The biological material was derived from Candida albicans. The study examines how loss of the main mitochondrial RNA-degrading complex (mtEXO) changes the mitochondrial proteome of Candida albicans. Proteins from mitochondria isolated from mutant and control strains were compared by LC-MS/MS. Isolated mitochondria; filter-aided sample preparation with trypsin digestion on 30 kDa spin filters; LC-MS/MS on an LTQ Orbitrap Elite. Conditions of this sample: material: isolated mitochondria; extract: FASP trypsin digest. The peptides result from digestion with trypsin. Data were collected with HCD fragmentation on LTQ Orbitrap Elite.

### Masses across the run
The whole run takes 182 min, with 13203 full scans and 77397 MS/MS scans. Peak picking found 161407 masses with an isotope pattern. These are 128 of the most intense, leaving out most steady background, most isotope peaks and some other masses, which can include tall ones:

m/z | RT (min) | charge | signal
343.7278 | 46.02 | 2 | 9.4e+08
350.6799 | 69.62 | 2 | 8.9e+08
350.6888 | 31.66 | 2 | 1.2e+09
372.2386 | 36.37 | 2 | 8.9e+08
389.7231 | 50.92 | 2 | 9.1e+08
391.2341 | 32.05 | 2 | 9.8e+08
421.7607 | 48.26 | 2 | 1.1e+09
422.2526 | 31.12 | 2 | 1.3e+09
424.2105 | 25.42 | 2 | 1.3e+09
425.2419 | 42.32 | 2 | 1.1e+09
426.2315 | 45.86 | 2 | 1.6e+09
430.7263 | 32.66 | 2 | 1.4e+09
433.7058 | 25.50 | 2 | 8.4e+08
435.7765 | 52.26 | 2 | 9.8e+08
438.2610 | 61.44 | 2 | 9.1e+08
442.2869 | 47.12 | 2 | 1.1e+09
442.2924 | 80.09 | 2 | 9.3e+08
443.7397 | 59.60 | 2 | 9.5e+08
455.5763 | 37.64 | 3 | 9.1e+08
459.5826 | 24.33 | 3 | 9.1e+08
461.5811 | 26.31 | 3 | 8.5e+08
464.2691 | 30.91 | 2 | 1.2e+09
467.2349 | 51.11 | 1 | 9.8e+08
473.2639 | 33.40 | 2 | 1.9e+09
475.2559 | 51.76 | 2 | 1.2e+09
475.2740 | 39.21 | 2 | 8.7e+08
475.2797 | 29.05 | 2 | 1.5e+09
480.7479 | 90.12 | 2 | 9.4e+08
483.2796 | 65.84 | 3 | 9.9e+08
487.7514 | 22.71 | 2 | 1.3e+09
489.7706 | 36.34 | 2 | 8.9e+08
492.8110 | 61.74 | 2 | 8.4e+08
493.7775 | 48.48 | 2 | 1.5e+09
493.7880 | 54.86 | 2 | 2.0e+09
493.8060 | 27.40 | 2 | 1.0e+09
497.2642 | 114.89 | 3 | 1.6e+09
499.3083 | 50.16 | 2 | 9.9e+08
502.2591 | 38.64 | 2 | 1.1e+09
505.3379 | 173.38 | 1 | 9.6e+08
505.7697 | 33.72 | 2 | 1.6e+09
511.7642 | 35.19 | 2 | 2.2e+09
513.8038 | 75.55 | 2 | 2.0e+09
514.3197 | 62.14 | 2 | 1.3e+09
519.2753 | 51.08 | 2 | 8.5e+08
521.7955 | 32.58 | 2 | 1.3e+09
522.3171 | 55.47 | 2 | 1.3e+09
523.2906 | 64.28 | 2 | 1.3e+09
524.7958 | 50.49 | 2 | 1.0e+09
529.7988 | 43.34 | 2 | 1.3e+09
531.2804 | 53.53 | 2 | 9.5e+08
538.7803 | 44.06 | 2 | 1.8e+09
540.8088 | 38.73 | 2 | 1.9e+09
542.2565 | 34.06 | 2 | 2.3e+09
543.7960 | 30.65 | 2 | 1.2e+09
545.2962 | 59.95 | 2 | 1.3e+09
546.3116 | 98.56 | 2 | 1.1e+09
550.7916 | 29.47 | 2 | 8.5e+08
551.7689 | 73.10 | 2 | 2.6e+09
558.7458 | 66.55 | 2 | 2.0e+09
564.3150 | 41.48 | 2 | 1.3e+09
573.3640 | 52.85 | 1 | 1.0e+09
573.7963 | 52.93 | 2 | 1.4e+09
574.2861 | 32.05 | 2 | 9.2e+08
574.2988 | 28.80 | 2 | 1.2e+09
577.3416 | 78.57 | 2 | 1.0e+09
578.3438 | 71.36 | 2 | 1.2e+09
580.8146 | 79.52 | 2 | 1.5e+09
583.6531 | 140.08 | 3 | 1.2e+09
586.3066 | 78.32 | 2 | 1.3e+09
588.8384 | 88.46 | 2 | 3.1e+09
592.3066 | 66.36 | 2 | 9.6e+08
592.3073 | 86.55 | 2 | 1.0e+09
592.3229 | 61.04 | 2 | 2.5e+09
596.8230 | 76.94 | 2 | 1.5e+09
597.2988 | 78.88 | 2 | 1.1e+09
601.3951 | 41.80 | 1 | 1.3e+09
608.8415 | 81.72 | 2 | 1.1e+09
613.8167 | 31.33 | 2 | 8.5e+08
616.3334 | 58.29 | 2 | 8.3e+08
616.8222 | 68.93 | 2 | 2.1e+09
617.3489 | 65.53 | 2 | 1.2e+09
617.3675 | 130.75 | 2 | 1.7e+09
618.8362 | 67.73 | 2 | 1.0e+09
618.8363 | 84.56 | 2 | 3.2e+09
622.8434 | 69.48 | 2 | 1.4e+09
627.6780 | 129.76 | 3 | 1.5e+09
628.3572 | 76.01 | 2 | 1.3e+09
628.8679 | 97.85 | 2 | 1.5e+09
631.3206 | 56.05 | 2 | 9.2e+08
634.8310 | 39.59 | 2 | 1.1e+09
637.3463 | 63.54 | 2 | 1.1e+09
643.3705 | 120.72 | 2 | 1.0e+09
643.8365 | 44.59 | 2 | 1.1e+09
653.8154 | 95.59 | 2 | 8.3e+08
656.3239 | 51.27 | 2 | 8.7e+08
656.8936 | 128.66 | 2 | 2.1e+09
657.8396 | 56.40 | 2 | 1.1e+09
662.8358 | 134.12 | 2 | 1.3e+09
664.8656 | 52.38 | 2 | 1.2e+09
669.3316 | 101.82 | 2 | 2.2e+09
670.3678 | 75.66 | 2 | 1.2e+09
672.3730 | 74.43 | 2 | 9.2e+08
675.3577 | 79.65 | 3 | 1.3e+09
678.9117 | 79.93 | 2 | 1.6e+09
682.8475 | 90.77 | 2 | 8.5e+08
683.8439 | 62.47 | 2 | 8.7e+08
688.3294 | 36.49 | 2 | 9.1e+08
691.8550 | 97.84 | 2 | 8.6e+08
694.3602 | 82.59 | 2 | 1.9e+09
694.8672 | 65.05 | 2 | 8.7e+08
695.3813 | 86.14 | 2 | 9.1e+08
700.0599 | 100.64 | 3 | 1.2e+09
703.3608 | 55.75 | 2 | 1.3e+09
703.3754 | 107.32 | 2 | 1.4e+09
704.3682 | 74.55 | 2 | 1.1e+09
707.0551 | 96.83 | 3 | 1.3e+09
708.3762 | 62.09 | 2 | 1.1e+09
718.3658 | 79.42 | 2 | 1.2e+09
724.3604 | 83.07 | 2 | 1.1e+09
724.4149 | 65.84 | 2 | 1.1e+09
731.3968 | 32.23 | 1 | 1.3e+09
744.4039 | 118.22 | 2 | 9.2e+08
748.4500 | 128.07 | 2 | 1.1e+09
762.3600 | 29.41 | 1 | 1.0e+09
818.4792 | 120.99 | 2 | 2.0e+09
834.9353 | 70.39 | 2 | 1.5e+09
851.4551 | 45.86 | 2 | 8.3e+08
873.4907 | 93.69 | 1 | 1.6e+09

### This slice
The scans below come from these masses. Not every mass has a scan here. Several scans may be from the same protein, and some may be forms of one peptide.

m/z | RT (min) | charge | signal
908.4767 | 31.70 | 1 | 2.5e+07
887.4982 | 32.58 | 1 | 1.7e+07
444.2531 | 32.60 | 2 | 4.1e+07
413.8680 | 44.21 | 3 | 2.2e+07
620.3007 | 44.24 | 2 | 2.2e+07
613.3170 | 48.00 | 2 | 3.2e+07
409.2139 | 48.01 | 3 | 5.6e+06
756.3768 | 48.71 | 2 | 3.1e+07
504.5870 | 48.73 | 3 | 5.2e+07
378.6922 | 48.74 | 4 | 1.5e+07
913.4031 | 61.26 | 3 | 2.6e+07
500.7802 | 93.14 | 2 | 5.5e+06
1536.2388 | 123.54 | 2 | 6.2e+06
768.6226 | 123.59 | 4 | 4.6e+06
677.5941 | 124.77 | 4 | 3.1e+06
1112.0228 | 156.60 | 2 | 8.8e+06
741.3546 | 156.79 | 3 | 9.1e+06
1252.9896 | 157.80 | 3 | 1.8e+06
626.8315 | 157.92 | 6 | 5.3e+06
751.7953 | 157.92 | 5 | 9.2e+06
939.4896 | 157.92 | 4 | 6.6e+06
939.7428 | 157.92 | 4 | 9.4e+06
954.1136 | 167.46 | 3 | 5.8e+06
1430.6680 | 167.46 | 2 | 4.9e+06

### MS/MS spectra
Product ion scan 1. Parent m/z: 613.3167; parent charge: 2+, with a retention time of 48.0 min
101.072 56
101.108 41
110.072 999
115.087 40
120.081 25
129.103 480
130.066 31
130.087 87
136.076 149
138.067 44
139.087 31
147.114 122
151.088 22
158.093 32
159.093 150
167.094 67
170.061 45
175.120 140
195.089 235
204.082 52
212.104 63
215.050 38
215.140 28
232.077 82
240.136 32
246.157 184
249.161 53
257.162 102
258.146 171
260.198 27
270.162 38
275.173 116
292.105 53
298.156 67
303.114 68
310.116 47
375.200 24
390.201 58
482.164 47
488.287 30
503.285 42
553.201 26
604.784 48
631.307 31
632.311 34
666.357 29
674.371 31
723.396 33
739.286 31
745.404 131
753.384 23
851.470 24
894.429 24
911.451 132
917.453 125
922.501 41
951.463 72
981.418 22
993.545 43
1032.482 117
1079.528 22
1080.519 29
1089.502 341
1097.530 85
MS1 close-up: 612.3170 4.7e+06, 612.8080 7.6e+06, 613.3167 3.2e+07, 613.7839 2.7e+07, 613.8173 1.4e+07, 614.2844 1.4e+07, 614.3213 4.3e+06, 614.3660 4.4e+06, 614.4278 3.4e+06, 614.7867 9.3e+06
Fragment matches: 147.11 y1 +K | 275.17 y2 +Q | 390.20 y3 +D | 503.29 y4 +L | 666.36 y5 +Y | 753.38 y6 +S | 911.45 y8 +GT | 1097.53 y9 +W | 951.46 b8 | 1079.53 b9 +Q | 129.10 y1-H2O | 130.09 y1-NH3 | 257.16 y2-H2O | 258.15 y2-NH3 | 894.43 y8-NH3 | 298.16 b2-NH3 | 101.11 a1 | 101.07 imm(Q) | 136.08 imm(Y) | 159.09 imm(W)
Top candidate: KWGTSYLDQK [99%]
Source protein: Aminotransferase class V domain-containing protein (CAALFM_C102970WA, A0A1D8PCX5)

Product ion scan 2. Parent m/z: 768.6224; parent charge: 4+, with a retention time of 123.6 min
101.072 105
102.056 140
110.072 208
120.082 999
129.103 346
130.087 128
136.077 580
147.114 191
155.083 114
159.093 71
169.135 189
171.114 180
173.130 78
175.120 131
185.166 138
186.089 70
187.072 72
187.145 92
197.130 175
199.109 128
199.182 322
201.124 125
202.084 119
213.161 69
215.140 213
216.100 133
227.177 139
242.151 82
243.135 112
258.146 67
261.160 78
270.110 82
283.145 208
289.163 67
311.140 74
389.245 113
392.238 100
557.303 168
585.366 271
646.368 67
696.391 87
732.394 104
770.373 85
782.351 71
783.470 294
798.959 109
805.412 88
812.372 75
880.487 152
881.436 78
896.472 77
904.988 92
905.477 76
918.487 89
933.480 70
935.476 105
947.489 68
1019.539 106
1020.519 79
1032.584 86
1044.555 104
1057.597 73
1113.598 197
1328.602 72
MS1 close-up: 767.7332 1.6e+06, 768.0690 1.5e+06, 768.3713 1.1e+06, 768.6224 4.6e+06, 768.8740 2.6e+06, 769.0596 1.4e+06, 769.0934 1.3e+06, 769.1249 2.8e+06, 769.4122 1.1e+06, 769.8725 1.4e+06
Fragment matches: 147.11 y1 +K | 389.25 y3 +LE | 585.37 y5 +PV | 783.47 y7 +PT | 392.24 y7++ | 904.99 y17++ | 805.41 y22+++ | 311.14 b2 +YF | 129.10 y1-H2O | 130.09 y1-NH3 | 258.15 y2-H2O | 896.47 y17-NH3++ | 1019.54 y19-NH3++ | 283.15 a2 | 102.06 imm(E) | 110.07 imm(H) | 120.08 imm(F) | 136.08 imm(Y)
Top candidate: YFTNMDDEVFPVNHGSYGLTPTPVLEK with an M+1 precursor [85%] / other [15%]
Source protein: Aminotransferase class V domain-containing protein (CAALFM_C102970WA, A0A1D8PCX5)

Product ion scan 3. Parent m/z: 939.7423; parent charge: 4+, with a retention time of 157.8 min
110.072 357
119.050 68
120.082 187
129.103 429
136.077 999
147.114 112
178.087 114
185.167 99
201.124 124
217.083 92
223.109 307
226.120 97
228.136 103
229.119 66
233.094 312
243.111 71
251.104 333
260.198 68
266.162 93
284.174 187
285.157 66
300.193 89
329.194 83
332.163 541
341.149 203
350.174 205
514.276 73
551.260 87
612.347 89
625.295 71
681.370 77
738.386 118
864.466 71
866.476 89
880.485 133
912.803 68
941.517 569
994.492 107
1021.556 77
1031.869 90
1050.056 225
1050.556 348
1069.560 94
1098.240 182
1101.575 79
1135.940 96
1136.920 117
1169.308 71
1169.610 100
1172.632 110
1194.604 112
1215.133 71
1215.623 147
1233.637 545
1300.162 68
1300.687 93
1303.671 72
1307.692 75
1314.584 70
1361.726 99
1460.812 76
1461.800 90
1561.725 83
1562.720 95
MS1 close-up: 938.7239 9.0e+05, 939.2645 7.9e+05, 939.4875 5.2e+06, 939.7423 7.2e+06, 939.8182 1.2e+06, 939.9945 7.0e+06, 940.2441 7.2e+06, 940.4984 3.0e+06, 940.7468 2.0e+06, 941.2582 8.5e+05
Fragment matches: 147.11 y1 +K | 284.17 y2 +H | 612.35 y5 +TNL | 1021.56 y8 +FYV | 1233.64 y10 +PD | 1361.73 y11 +K | 681.37 y11++ | 1050.06 y18++ | 1215.13 y21++ +GC(+57.02)I | 1300.16 y23++ +GI | 912.80 y24+++ +H | 1098.24 y30+++ | 1135.94 y31+++ +L | 251.10 b2 +YS | 350.17 b3 +V | 129.10 y1-H2O | 266.16 y2-H2O | 1215.62 y10-H2O | 233.09 b2-H2O | 332.16 b3-H2O | 223.11 a2 | 201.12 int. LS | 226.12 int. PQ | 228.14 int. NL | 229.12 int. ID | 285.16 int. LGN | 300.19 int. SVL | 341.15 int. PQD | 625.30 int. PQDLGN | 110.07 imm(H) | 120.08 imm(F) | 136.08 imm(Y) | 1050.56 y18++ isotope
Top candidate: YSVLSLIDGAHGIGC(+57.02)IPQDLGNLKPDFYVTNLHK with an M+1 precursor [80%] / YSVLSLIDGAHGIGC(+57.02)IPQDLGN(+0.98)LKPDFYVTNLHK [5%]
The 1 Da shift has two readings: isotope or deamidation.
Source protein: Aminotransferase class V domain-containing protein (CAALFM_C102970WA, A0A1D8PCX5)

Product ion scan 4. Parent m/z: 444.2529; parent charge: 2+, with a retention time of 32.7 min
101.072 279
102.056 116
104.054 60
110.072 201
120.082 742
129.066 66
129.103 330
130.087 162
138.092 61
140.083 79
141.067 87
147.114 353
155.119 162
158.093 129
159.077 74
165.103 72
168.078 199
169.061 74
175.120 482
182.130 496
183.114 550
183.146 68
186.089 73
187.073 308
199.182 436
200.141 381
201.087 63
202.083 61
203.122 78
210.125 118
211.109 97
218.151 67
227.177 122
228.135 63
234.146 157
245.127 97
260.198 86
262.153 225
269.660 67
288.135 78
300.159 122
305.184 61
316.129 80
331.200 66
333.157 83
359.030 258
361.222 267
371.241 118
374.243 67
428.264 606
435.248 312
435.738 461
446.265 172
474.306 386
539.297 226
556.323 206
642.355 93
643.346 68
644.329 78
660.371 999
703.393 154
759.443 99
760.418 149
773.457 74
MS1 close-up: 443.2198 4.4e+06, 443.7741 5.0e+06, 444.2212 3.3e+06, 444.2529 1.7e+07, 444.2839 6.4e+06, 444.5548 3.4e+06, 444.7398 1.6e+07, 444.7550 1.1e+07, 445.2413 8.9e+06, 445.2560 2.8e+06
Fragment matches: 175.12 y1 +R | 262.15 y2 +S | 361.22 y3 +V | 474.31 y4 +L | 660.37 y6 +GE | 759.44 y7 +V | 228.14 b2 +QV | 158.09 y1-NH3 | 245.13 y2-NH3 | 642.36 y6-H2O | 643.35 y6-NH3 | 210.13 b2-H2O | 211.11 b2-NH3 | 101.07 a1 | 200.14 a2 | 435.25 precursor-H2O++ | 435.74 precursor-NH3++ | 300.16 int. GEL | 102.06 imm(E)
Top candidate: QVGELVSR [99%]
Source protein: Aminotransferase class V domain-containing protein (CAALFM_C102970WA, A0A1D8PCX5)
Another precursor seems to contribute: QGFQGPVR, 2+, precursor 444.74. Ions: 186.09 b2 | 333.16 b3 | 371.24 y3 | 428.26 y4 | 556.32 y5 | 703.39 y6 | 760.42 y7

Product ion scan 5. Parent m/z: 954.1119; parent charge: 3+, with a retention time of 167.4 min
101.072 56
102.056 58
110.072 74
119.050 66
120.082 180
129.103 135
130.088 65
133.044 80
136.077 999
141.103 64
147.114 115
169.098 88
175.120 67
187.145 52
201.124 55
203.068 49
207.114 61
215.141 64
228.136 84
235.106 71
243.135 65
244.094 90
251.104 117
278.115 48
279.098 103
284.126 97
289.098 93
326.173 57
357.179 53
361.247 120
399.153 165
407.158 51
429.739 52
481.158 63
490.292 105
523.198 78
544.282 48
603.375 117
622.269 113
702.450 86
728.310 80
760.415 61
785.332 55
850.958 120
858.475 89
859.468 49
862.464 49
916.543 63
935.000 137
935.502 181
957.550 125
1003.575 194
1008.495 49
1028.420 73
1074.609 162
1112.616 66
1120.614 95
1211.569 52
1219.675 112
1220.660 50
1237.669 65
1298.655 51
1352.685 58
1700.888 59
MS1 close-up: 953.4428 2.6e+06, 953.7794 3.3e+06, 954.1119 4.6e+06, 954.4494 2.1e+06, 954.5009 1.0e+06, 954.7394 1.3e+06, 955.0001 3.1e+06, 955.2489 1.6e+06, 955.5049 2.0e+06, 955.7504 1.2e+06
Fragment matches: 147.11 y1 +K | 361.25 y3 +TL | 490.29 y4 +E | 603.38 y5 +L | 702.45 y6 +V | 916.54 y8 +DV | 1003.58 y9 +S | 1074.61 y10 +A | 1237.67 y11 +Y | 1352.69 y12 +D | 235.11 b2 +FS | 523.20 b4 +C(+57.02)Q | 622.27 b5 +V | 785.33 b6 +Y | 1028.42 b8 +NE | 129.10 y1-H2O | 130.09 y1-NH3 | 1219.68 y11-H2O | 1220.66 y11-NH3 | 207.11 a2 | 187.15 int. TL-CO | 201.12 int. LS | 203.07 int. SD | 215.14 int. TL | 228.14 int. QV | 243.14 int. EL | 244.09 int. NE | 251.10 int. DY-CO | 278.12 int. YN | 279.10 int. DY | 289.10 int. C(+57.02)Q | 357.18 int. NEL | 407.16 int. YNE | 481.16 int. SDYD | 101.07 imm(Q) | 102.06 imm(E) | 120.08 imm(F) | 133.04 imm(C(cam)) | 136.08 imm(Y)
Top candidate: FSC(+57.02)QVYNELSDYDYASDVVLETLK with an M+2 precursor [98%]
Source protein: Aminotransferase class V domain-containing protein (CAALFM_C102970WA, A0A1D8PCX5)

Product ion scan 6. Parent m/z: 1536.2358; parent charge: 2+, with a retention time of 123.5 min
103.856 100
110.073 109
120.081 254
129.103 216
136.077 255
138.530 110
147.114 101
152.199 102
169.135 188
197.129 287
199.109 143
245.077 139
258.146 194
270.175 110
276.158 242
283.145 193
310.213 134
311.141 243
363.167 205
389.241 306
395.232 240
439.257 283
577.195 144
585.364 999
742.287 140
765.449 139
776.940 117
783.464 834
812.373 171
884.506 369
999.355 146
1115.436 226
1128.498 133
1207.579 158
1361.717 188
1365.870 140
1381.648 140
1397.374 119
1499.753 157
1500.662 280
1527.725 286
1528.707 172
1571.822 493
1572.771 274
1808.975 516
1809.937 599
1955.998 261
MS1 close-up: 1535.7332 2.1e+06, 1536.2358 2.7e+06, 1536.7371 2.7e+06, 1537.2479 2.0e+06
Fragment matches: 147.11 y1 +K | 276.16 y2 +E | 389.24 y3 +L | 585.36 y5 +PV | 783.46 y7 +PT | 884.51 y8 +T | 1361.72 y13 | 1808.98 y17 | 1956.00 y18 +F | 1207.58 y22++ | 311.14 b2 +YF | 1115.44 b9 | 129.10 y1-H2O | 258.15 y2-H2O | 765.45 y7-H2O | 999.36 b8-NH3 | 283.15 a2 | 169.14 int. PV-CO | 197.13 int. PV | 199.11 int. TP | 245.08 int. DE | 310.21 int. PVL | 363.17 int. FTN | 395.23 int. PTPV | 439.26 int. PVLE | 110.07 imm(H) | 120.08 imm(F) | 136.08 imm(Y)
Top candidate: YFTNMDDEVFPVNHGSYGLTPTPVLEK with an M+1 precursor [85%] / other [15%]
Source protein: Aminotransferase class V domain-containing protein (CAALFM_C102970WA, A0A1D8PCX5)

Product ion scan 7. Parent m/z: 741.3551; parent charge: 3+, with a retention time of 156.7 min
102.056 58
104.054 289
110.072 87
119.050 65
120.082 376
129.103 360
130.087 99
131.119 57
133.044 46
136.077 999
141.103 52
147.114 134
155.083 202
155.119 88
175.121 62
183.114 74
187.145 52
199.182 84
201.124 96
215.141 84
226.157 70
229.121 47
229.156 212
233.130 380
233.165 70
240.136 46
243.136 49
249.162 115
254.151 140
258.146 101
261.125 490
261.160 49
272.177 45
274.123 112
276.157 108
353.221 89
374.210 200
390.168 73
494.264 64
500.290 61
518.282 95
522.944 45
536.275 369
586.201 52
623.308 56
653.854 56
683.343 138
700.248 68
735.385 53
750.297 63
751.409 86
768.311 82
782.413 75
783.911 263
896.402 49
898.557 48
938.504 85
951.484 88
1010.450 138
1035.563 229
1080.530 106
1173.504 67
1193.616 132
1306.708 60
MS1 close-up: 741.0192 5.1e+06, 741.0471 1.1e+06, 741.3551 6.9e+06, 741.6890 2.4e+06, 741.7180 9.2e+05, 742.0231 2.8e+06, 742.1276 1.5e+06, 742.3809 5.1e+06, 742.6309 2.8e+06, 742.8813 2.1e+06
Fragment matches: 147.11 y1 +K | 276.16 y2 +E | 536.28 y4 +PY | 683.34 y5 +F | 782.41 y6 +V | 938.50 y8 +GV | 1035.56 y9 +P | 518.28 y9++ | 274.12 b2 +LC(+57.02) | 768.31 b6 | 129.10 y1-H2O | 130.09 y1-NH3 | 258.15 y2-H2O | 750.30 b6-H2O | 155.08 int. PG | 183.11 int. IS-H2O | 187.15 int. TI-CO | 201.12 int. IS | 215.14 int. TI | 233.13 int. PY-CO | 254.15 int. PGV | 261.13 int. PY | 353.22 int. PGVV | 390.17 int. PYE | 500.29 int. PGVVF | 102.06 imm(E) | 104.05 imm(M) | 120.08 imm(F) | 133.04 imm(C(cam)) | 136.08 imm(Y)
Top candidate: LC(+57.02)MFDTISSMPGVVFPYEK with an M+1 precursor [99%]
Source protein: Aminotransferase class V domain-containing protein (CAALFM_C102970WA, A0A1D8PCX5)

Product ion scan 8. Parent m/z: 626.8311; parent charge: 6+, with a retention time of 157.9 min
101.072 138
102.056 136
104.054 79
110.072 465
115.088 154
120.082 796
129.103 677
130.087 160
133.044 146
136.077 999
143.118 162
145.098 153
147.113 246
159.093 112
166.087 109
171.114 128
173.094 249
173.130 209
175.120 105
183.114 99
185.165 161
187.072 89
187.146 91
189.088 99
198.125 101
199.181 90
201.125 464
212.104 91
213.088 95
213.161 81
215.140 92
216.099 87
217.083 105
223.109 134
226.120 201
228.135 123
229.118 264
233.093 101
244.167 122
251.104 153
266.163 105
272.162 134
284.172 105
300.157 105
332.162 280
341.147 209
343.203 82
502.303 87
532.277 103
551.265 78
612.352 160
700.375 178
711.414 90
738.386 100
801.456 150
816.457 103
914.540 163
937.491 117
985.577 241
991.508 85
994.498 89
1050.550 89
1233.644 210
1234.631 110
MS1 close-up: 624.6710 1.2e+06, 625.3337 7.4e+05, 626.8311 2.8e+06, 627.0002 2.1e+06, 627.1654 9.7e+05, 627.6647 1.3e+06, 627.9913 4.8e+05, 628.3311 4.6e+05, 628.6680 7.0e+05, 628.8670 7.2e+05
Fragment matches: 147.11 y1 +K | 284.17 y2 +H | 612.35 y5 +TNL | 711.41 y6 +V | 1233.64 y10 | 937.49 y16++ | 700.38 y18+++ +PQ | 251.10 b2 +YS | 129.10 y1-H2O | 130.09 y1-NH3 | 266.16 y2-H2O | 233.09 b2-H2O | 332.16 b3-H2O | 532.28 b5-H2O | 223.11 a2 | 228.14 int. GIG | 341.15 int. PQD | 101.07 imm(Q) | 110.07 imm(H) | 120.08 imm(F) | 133.04 imm(C(cam)) | 136.08 imm(Y)
Top candidate: YSVLSLIDGAHGIGC(+57.02)IPQDLGNLKPDFYVTNLHK with an M+1 precursor [45%] / YSVLSLIDGAHGIGC(+57.02)IPQDLGN(+0.98)LKPDFYVTNLHK [10%] / YSVLSLIDGAHGIGC(+57.02)IPQ(+0.98)DLGNLKPDFYVTNLHK [5%] / other [40%]
The 1 Da shift has two readings: isotope or deamidation.
Source protein: Aminotransferase class V domain-containing protein (CAALFM_C102970WA, A0A1D8PCX5), if the peptide is right

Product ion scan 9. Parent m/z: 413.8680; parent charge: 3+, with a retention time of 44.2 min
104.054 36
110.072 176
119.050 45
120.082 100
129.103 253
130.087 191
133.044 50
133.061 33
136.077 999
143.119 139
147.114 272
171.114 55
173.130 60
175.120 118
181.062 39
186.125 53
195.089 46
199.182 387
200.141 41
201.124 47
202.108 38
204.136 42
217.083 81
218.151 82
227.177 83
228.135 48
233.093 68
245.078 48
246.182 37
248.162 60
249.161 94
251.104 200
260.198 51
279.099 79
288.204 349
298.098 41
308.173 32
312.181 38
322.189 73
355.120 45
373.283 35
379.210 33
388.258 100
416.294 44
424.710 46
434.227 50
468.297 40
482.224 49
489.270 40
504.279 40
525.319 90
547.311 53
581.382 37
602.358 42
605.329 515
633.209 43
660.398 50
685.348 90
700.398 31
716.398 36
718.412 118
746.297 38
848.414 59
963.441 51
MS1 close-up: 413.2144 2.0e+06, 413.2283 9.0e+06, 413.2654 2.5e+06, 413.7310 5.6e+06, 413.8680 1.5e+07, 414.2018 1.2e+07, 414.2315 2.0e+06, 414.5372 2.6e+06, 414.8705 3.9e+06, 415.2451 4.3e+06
Fragment matches: 147.11 y1 +K | 218.15 y2 +A | 388.26 y4 +GL | 525.32 y5 +H | 685.35 y6 +C(+57.02) | 848.41 y7 +Y | 424.71 y7++ | 963.44 y8 +D | 482.22 y8++ | 129.10 y1-H2O | 130.09 y1-NH3 | 200.14 y2-H2O | 201.12 y2-NH3 | 249.16 a2 | 308.17 int. HGL | 355.12 int. C(+57.02)HG | 379.21 int. HGLA | 110.07 imm(H) | 133.04 imm(C(cam)) | 136.08 imm(Y)
Top candidate: IYDYC(+57.02)HGLAK [99%]
Source protein: Aminotransferase class V domain-containing protein (CAALFM_C102970WA, A0A1D8PCX5)

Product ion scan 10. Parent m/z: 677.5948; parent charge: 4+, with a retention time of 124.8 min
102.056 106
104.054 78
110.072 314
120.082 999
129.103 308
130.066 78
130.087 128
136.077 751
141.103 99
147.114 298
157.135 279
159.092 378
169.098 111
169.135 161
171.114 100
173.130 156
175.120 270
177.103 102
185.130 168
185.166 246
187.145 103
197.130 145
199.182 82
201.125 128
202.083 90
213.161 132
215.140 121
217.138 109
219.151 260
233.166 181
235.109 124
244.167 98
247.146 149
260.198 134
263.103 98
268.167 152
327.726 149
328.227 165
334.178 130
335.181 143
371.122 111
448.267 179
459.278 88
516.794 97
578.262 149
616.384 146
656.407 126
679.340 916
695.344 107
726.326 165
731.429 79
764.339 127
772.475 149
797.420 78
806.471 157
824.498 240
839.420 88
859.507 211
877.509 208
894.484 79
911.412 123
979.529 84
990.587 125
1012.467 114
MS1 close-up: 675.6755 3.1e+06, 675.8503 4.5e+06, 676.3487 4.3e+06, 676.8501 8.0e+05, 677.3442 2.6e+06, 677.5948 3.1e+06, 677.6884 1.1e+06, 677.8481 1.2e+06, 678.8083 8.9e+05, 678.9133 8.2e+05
Fragment matches: 175.12 y1 +R | 616.38 y5 | 772.48 y7 +GV | 859.51 y8 +S | 213.16 b2 +VL | 894.48 y17-NH3++ | 185.17 a2 | 328.23 int. TIL | 110.07 imm(H) | 120.08 imm(F) | 136.08 imm(Y)
Top candidate: VLNC(+57.02)DYHNLAFVDNATSGVNTILR with an M+1 precursor [55%] / other [45%]
Source protein: Aminotransferase class V domain-containing protein (CAALFM_C102970WA, A0A1D8PCX5), if the peptide is right

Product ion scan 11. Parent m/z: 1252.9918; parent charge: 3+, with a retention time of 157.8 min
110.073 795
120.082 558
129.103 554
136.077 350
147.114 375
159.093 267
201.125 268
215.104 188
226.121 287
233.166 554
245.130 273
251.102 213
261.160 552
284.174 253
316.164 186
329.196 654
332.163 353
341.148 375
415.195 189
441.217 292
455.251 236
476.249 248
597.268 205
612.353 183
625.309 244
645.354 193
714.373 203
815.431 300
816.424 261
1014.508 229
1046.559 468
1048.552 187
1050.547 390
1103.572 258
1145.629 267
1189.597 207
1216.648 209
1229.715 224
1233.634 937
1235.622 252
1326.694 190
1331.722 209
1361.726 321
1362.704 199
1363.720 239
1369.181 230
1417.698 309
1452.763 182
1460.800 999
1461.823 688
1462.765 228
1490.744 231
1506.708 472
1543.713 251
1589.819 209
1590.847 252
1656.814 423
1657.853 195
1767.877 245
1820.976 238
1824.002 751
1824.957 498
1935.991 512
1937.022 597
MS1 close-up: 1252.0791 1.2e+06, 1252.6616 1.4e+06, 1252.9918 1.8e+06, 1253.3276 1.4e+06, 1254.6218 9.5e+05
Fragment matches: 147.11 y1 +K | 284.17 y2 +H | 612.35 y5 +TNL | 1233.63 y10 | 1361.73 y11 +K | 1589.82 y13 +N(+0.98)L | 1050.55 y18++ | 1369.18 y24++ | 1490.74 y27++ +DGA | 251.10 b2 +YS | 1326.69 b13 | 1656.81 b16 +GC(+57.02)I | 129.10 y1-H2O | 815.43 y14-NH3++ | 332.16 b3-H2O | 645.35 b6-H2O | 1189.60 b23-NH3++ | 341.15 int. PQD | 110.07 imm(H) | 120.08 imm(F) | 136.08 imm(Y)
Top candidate: YSVLSLIDGAHGIGC(+57.02)IPQDLGN(+0.98)LKPDFYVTNLHK with an M+1 precursor [70%] / YSVLSLIDGAHGIGC(+57.02)IPQ(+0.98)DLGNLKPDFYVTNLHK with an M+1 precursor [15%]
Source protein: Aminotransferase class V domain-containing protein (CAALFM_C102970WA, A0A1D8PCX5)

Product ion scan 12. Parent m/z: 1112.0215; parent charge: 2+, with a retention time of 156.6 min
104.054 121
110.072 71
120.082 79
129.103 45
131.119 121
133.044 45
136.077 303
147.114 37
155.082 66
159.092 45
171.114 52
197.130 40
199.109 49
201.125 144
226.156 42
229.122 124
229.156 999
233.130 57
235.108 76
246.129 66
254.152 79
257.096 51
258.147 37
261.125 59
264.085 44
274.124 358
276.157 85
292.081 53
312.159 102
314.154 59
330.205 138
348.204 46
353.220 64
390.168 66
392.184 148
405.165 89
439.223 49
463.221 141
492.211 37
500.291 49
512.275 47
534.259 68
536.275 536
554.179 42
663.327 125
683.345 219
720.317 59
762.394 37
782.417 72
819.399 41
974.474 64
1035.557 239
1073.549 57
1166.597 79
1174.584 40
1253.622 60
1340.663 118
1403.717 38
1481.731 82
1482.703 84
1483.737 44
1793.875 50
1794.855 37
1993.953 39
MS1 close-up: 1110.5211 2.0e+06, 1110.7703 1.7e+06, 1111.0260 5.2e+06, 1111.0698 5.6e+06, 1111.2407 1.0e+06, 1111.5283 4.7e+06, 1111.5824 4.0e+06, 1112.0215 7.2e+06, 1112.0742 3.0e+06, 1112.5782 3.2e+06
Fragment matches: 147.11 y1 +K | 276.16 y2 +E | 439.22 y3 +Y | 536.28 y4 +P | 683.35 y5 +F | 782.42 y6 +V | 1035.56 y9 +PGV | 1166.60 y10 +M | 1253.62 y11 +S | 1340.66 y12 +S | 974.47 y17++ | 274.12 b2 +LC(+57.02) | 405.17 b3 +M | 129.10 y1-H2O | 258.15 y2-H2O | 246.13 a2 | 254.15 int. PGV | 353.22 int. PGVV | 390.17 int. PYE | 500.29 int. PGVVF | 554.18 int. C(+57.02)MFD | 104.05 imm(M) | 120.08 imm(F) | 133.04 imm(C(cam)) | 136.08 imm(Y)
Top candidate: LC(+57.02)MFDTISSMPGVVFPYEK with an M+2 precursor [90%]
Source protein: Aminotransferase class V domain-containing protein (CAALFM_C102970WA, A0A1D8PCX5)

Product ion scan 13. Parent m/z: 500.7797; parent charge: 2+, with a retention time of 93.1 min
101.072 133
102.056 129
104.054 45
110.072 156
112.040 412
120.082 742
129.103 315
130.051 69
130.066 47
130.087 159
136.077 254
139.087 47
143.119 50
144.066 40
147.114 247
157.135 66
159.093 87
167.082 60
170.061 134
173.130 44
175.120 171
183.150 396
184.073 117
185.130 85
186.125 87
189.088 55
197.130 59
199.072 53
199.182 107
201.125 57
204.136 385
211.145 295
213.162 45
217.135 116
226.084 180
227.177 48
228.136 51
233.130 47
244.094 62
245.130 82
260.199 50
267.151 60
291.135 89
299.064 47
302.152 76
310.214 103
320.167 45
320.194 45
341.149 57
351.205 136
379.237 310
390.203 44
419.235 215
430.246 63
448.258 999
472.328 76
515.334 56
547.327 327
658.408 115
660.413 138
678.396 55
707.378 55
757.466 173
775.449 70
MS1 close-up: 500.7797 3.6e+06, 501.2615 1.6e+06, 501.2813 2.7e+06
Fragment matches: 147.11 y1 +K | 204.14 y2 +G | 351.21 y3 +F | 448.26 y4 +P | 547.33 y5 +V | 660.41 y6 +I | 757.47 y7 +P | 379.24 y7++ | 130.05 b1 +(+42.01)-S | 244.09 b2 +N | 341.15 b3 +P | 129.10 y1-H2O | 130.09 y1-NH3 | 186.13 y2-H2O | 430.25 y4-H2O | 226.08 b2-H2O | 102.06 a1 | 183.15 int. PI-CO | 197.13 int. VP | 211.15 int. PI | 213.16 int. IV | 217.14 int. PF-CO | 245.13 int. PF | 302.15 int. PFG | 310.21 int. PIV | 120.08 imm(F)
Top candidate: (+42.01)-SNPIVPFGK [99%]
Source protein: Aminotransferase class V domain-containing protein (CAALFM_C102970WA, A0A1D8PCX5)

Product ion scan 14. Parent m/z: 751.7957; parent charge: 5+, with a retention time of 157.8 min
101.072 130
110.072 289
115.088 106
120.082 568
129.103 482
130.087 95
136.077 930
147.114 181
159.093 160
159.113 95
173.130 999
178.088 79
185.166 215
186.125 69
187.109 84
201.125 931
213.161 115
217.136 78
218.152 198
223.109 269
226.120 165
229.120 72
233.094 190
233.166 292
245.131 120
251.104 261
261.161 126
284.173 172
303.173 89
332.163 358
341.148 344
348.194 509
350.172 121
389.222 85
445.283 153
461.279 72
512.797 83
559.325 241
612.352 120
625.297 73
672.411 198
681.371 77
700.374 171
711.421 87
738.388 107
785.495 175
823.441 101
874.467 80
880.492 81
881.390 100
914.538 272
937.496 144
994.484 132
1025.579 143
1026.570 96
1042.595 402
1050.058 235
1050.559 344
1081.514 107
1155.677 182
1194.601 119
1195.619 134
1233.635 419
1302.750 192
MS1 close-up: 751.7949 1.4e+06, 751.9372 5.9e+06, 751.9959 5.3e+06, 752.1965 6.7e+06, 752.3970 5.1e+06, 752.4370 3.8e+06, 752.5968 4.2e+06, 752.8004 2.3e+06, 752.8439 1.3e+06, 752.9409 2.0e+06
Fragment matches: 147.11 y1 +K | 284.17 y2 +H | 612.35 y5 +TNL | 711.42 y6 +V | 1233.64 y10 | 681.37 y11++ +K | 823.44 y14++ +GNL | 937.50 y16++ +DL | 1050.06 y18++ +PQ | 700.37 y18+++ | 251.10 b2 +YS | 350.17 b3 +V | 129.10 y1-H2O | 130.09 y1-NH3 | 233.09 b2-H2O | 332.16 b3-H2O | 1195.62 b12-H2O | 223.11 a2 | 341.15 int. PQD | 625.30 int. PQDLGN | 101.07 imm(Q) | 110.07 imm(H) | 120.08 imm(F) | 136.08 imm(Y) | 1050.56 y18++ isotope
Top candidate: YSVLSLIDGAHGIGC(+57.02)IPQDLGNLKPDFYVTNLHK [90%]
Source protein: Aminotransferase class V domain-containing protein (CAALFM_C102970WA, A0A1D8PCX5)

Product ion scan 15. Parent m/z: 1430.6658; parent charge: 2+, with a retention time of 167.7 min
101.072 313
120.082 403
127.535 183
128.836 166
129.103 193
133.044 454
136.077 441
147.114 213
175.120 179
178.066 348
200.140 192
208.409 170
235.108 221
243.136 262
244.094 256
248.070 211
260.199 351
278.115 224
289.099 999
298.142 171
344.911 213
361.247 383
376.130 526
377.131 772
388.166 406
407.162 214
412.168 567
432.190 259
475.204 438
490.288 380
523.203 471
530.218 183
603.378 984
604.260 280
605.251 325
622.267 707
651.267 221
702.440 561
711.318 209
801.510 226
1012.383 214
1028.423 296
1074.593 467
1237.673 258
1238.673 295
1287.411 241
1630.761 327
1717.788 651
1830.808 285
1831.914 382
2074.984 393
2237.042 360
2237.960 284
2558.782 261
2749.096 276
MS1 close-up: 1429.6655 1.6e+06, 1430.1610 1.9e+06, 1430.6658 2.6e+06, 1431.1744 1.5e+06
Fragment matches: 147.11 y1 +K | 260.20 y2 +L | 361.25 y3 +T | 490.29 y4 +E | 603.38 y5 +L | 702.44 y6 +V | 801.51 y7 +V | 1074.59 y10 +ASD | 1237.67 y11 +Y | 1630.76 y14 +DYD | 1717.79 y15 +S | 2237.04 y19 | 235.11 b2 +FS | 523.20 b4 +C(+57.02)Q | 622.27 b5 +V | 1028.42 b8 +YNE | 129.10 y1-H2O | 377.13 b3-H2O | 604.26 b5-H2O | 2237.96 b19-H2O | 243.14 int. EL | 244.09 int. NE | 248.07 int. SC(+57.02) | 278.12 int. YN | 289.10 int. C(+57.02)Q | 376.13 int. SC(+57.02)Q | 388.17 int. C(+57.02)QV | 101.07 imm(Q) | 120.08 imm(F) | 133.04 imm(C(cam)) | 136.08 imm(Y) | 1238.67 y11 isotope
Top candidate: FSC(+57.02)QVYNELSDYDYASDVVLETLK with an M+2 precursor [98%]
Source protein: Aminotransferase class V domain-containing protein (CAALFM_C102970WA, A0A1D8PCX5)

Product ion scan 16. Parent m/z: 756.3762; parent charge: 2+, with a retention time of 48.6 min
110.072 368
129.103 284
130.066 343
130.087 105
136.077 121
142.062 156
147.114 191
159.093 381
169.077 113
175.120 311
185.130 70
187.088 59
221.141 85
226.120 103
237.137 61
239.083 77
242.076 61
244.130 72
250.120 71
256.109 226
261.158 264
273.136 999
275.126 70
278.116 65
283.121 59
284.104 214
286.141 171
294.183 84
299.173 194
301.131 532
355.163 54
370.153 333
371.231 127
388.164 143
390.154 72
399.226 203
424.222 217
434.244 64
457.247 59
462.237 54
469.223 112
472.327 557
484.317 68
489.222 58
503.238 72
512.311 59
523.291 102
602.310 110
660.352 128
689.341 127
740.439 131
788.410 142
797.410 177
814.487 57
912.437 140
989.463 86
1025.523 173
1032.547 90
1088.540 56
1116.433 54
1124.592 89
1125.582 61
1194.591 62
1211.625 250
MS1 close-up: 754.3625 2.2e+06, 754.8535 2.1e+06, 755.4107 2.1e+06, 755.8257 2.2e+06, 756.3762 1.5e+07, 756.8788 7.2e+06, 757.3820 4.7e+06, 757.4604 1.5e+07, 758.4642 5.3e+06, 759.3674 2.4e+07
Fragment matches: 147.11 y1 +K | 261.16 y2 +N | 424.22 y3 +Y | 523.29 y4 +V | 660.35 y5 +H | 797.41 y6 +H | 912.44 y7 +D | 1025.52 y8 +I | 1124.59 y9 +V | 1211.63 y10 +S | 301.13 b2 +NW | 388.16 b3 +S | 989.46 b8 | 1088.54 b9 +V | 129.10 y1-H2O | 130.09 y1-NH3 | 244.13 y2-NH3 | 1194.59 y10-NH3 | 283.12 b2-H2O | 284.10 b2-NH3 | 370.15 b3-H2O | 469.22 b4-H2O | 273.14 a2 | 237.14 int. HV | 250.12 int. YN-CO | 275.13 int. HH | 278.12 int. YN | 390.15 int. DHH | 489.22 int. DHHV | 503.24 int. IDHH | 110.07 imm(H) | 136.08 imm(Y) | 159.09 imm(W)
Top candidate: NWSVIDHHVYNK [99%]
Source protein: Aminotransferase class V domain-containing protein (CAALFM_C102970WA, A0A1D8PCX5)

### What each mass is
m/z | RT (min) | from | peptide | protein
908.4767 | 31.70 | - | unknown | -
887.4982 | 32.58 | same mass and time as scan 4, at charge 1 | QVGELVSR | Aminotransferase class V domain-containing protein (A0A1D8PCX5)
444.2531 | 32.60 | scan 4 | QVGELVSR | Aminotransferase class V domain-containing protein (A0A1D8PCX5)
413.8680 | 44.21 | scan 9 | IYDYC(+57.02)HGLAK | Aminotransferase class V domain-containing protein (A0A1D8PCX5)
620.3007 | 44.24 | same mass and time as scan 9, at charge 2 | IYDYC(+57.02)HGLAK | Aminotransferase class V domain-containing protein (A0A1D8PCX5)
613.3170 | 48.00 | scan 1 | KWGTSYLDQK | Aminotransferase class V domain-containing protein (A0A1D8PCX5)
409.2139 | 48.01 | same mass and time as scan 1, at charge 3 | KWGTSYLDQK | Aminotransferase class V domain-containing protein (A0A1D8PCX5)
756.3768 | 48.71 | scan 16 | NWSVIDHHVYNK | Aminotransferase class V domain-containing protein (A0A1D8PCX5)
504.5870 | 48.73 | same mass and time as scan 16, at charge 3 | NWSVIDHHVYNK | Aminotransferase class V domain-containing protein (A0A1D8PCX5)
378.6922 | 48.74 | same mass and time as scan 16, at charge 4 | NWSVIDHHVYNK | Aminotransferase class V domain-containing protein (A0A1D8PCX5)
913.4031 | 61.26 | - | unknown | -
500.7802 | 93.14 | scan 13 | (+42.01)-SNPIVPFGK | Aminotransferase class V domain-containing protein (A0A1D8PCX5)
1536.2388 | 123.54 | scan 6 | YFTNMDDEVFPVNHGSYGLTPTPVLEK with an M+1 precursor | Aminotransferase class V domain-containing protein (A0A1D8PCX5)
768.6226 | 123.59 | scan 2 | YFTNMDDEVFPVNHGSYGLTPTPVLEK with an M+1 precursor | Aminotransferase class V domain-containing protein (A0A1D8PCX5)
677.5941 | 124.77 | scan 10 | VLNC(+57.02)DYHNLAFVDNATSGVNTILR with an M+1 precursor (uncertain) | Aminotransferase class V domain-containing protein (A0A1D8PCX5), if the peptide is right
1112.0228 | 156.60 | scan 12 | LC(+57.02)MFDTISSMPGVVFPYEK with an M+2 precursor | Aminotransferase class V domain-containing protein (A0A1D8PCX5)
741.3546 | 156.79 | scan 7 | LC(+57.02)MFDTISSMPGVVFPYEK with an M+1 precursor | Aminotransferase class V domain-containing protein (A0A1D8PCX5)
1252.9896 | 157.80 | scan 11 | YSVLSLIDGAHGIGC(+57.02)IPQDLGN(+0.98)LKPDFYVTNLHK with an M+1 precursor (uncertain) | Aminotransferase class V domain-containing protein (A0A1D8PCX5)
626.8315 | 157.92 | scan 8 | YSVLSLIDGAHGIGC(+57.02)IPQDLGNLKPDFYVTNLHK with an M+1 precursor (only a guess) | Aminotransferase class V domain-containing protein (A0A1D8PCX5), if the peptide is right
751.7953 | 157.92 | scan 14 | YSVLSLIDGAHGIGC(+57.02)IPQDLGNLKPDFYVTNLHK | Aminotransferase class V domain-containing protein (A0A1D8PCX5)
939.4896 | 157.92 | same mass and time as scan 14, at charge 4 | YSVLSLIDGAHGIGC(+57.02)IPQDLGNLKPDFYVTNLHK | Aminotransferase class V domain-containing protein (A0A1D8PCX5)
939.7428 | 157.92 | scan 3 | YSVLSLIDGAHGIGC(+57.02)IPQDLGNLKPDFYVTNLHK with an M+1 precursor (uncertain) | Aminotransferase class V domain-containing protein (A0A1D8PCX5)
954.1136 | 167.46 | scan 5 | FSC(+57.02)QVYNELSDYDYASDVVLETLK with an M+2 precursor | Aminotransferase class V domain-containing protein (A0A1D8PCX5)
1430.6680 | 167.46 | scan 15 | FSC(+57.02)QVYNELSDYDYASDVVLETLK with an M+2 precursor | Aminotransferase class V domain-containing protein (A0A1D8PCX5)

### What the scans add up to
- Scans 1, 2, 3, 4, 5, 6, 7, 9, 11, 12, 13, 14, 15 and 16: 9 peptides of Aminotransferase class V domain-containing protein (CAALFM_C102970WA, A0A1D8PCX5). These scans cover residues 2-10, 16-42, 163-181, 189-222, 303-330, 354-365 and 386-409 of its 421 residues. Scans 8 and 10 may belong here too.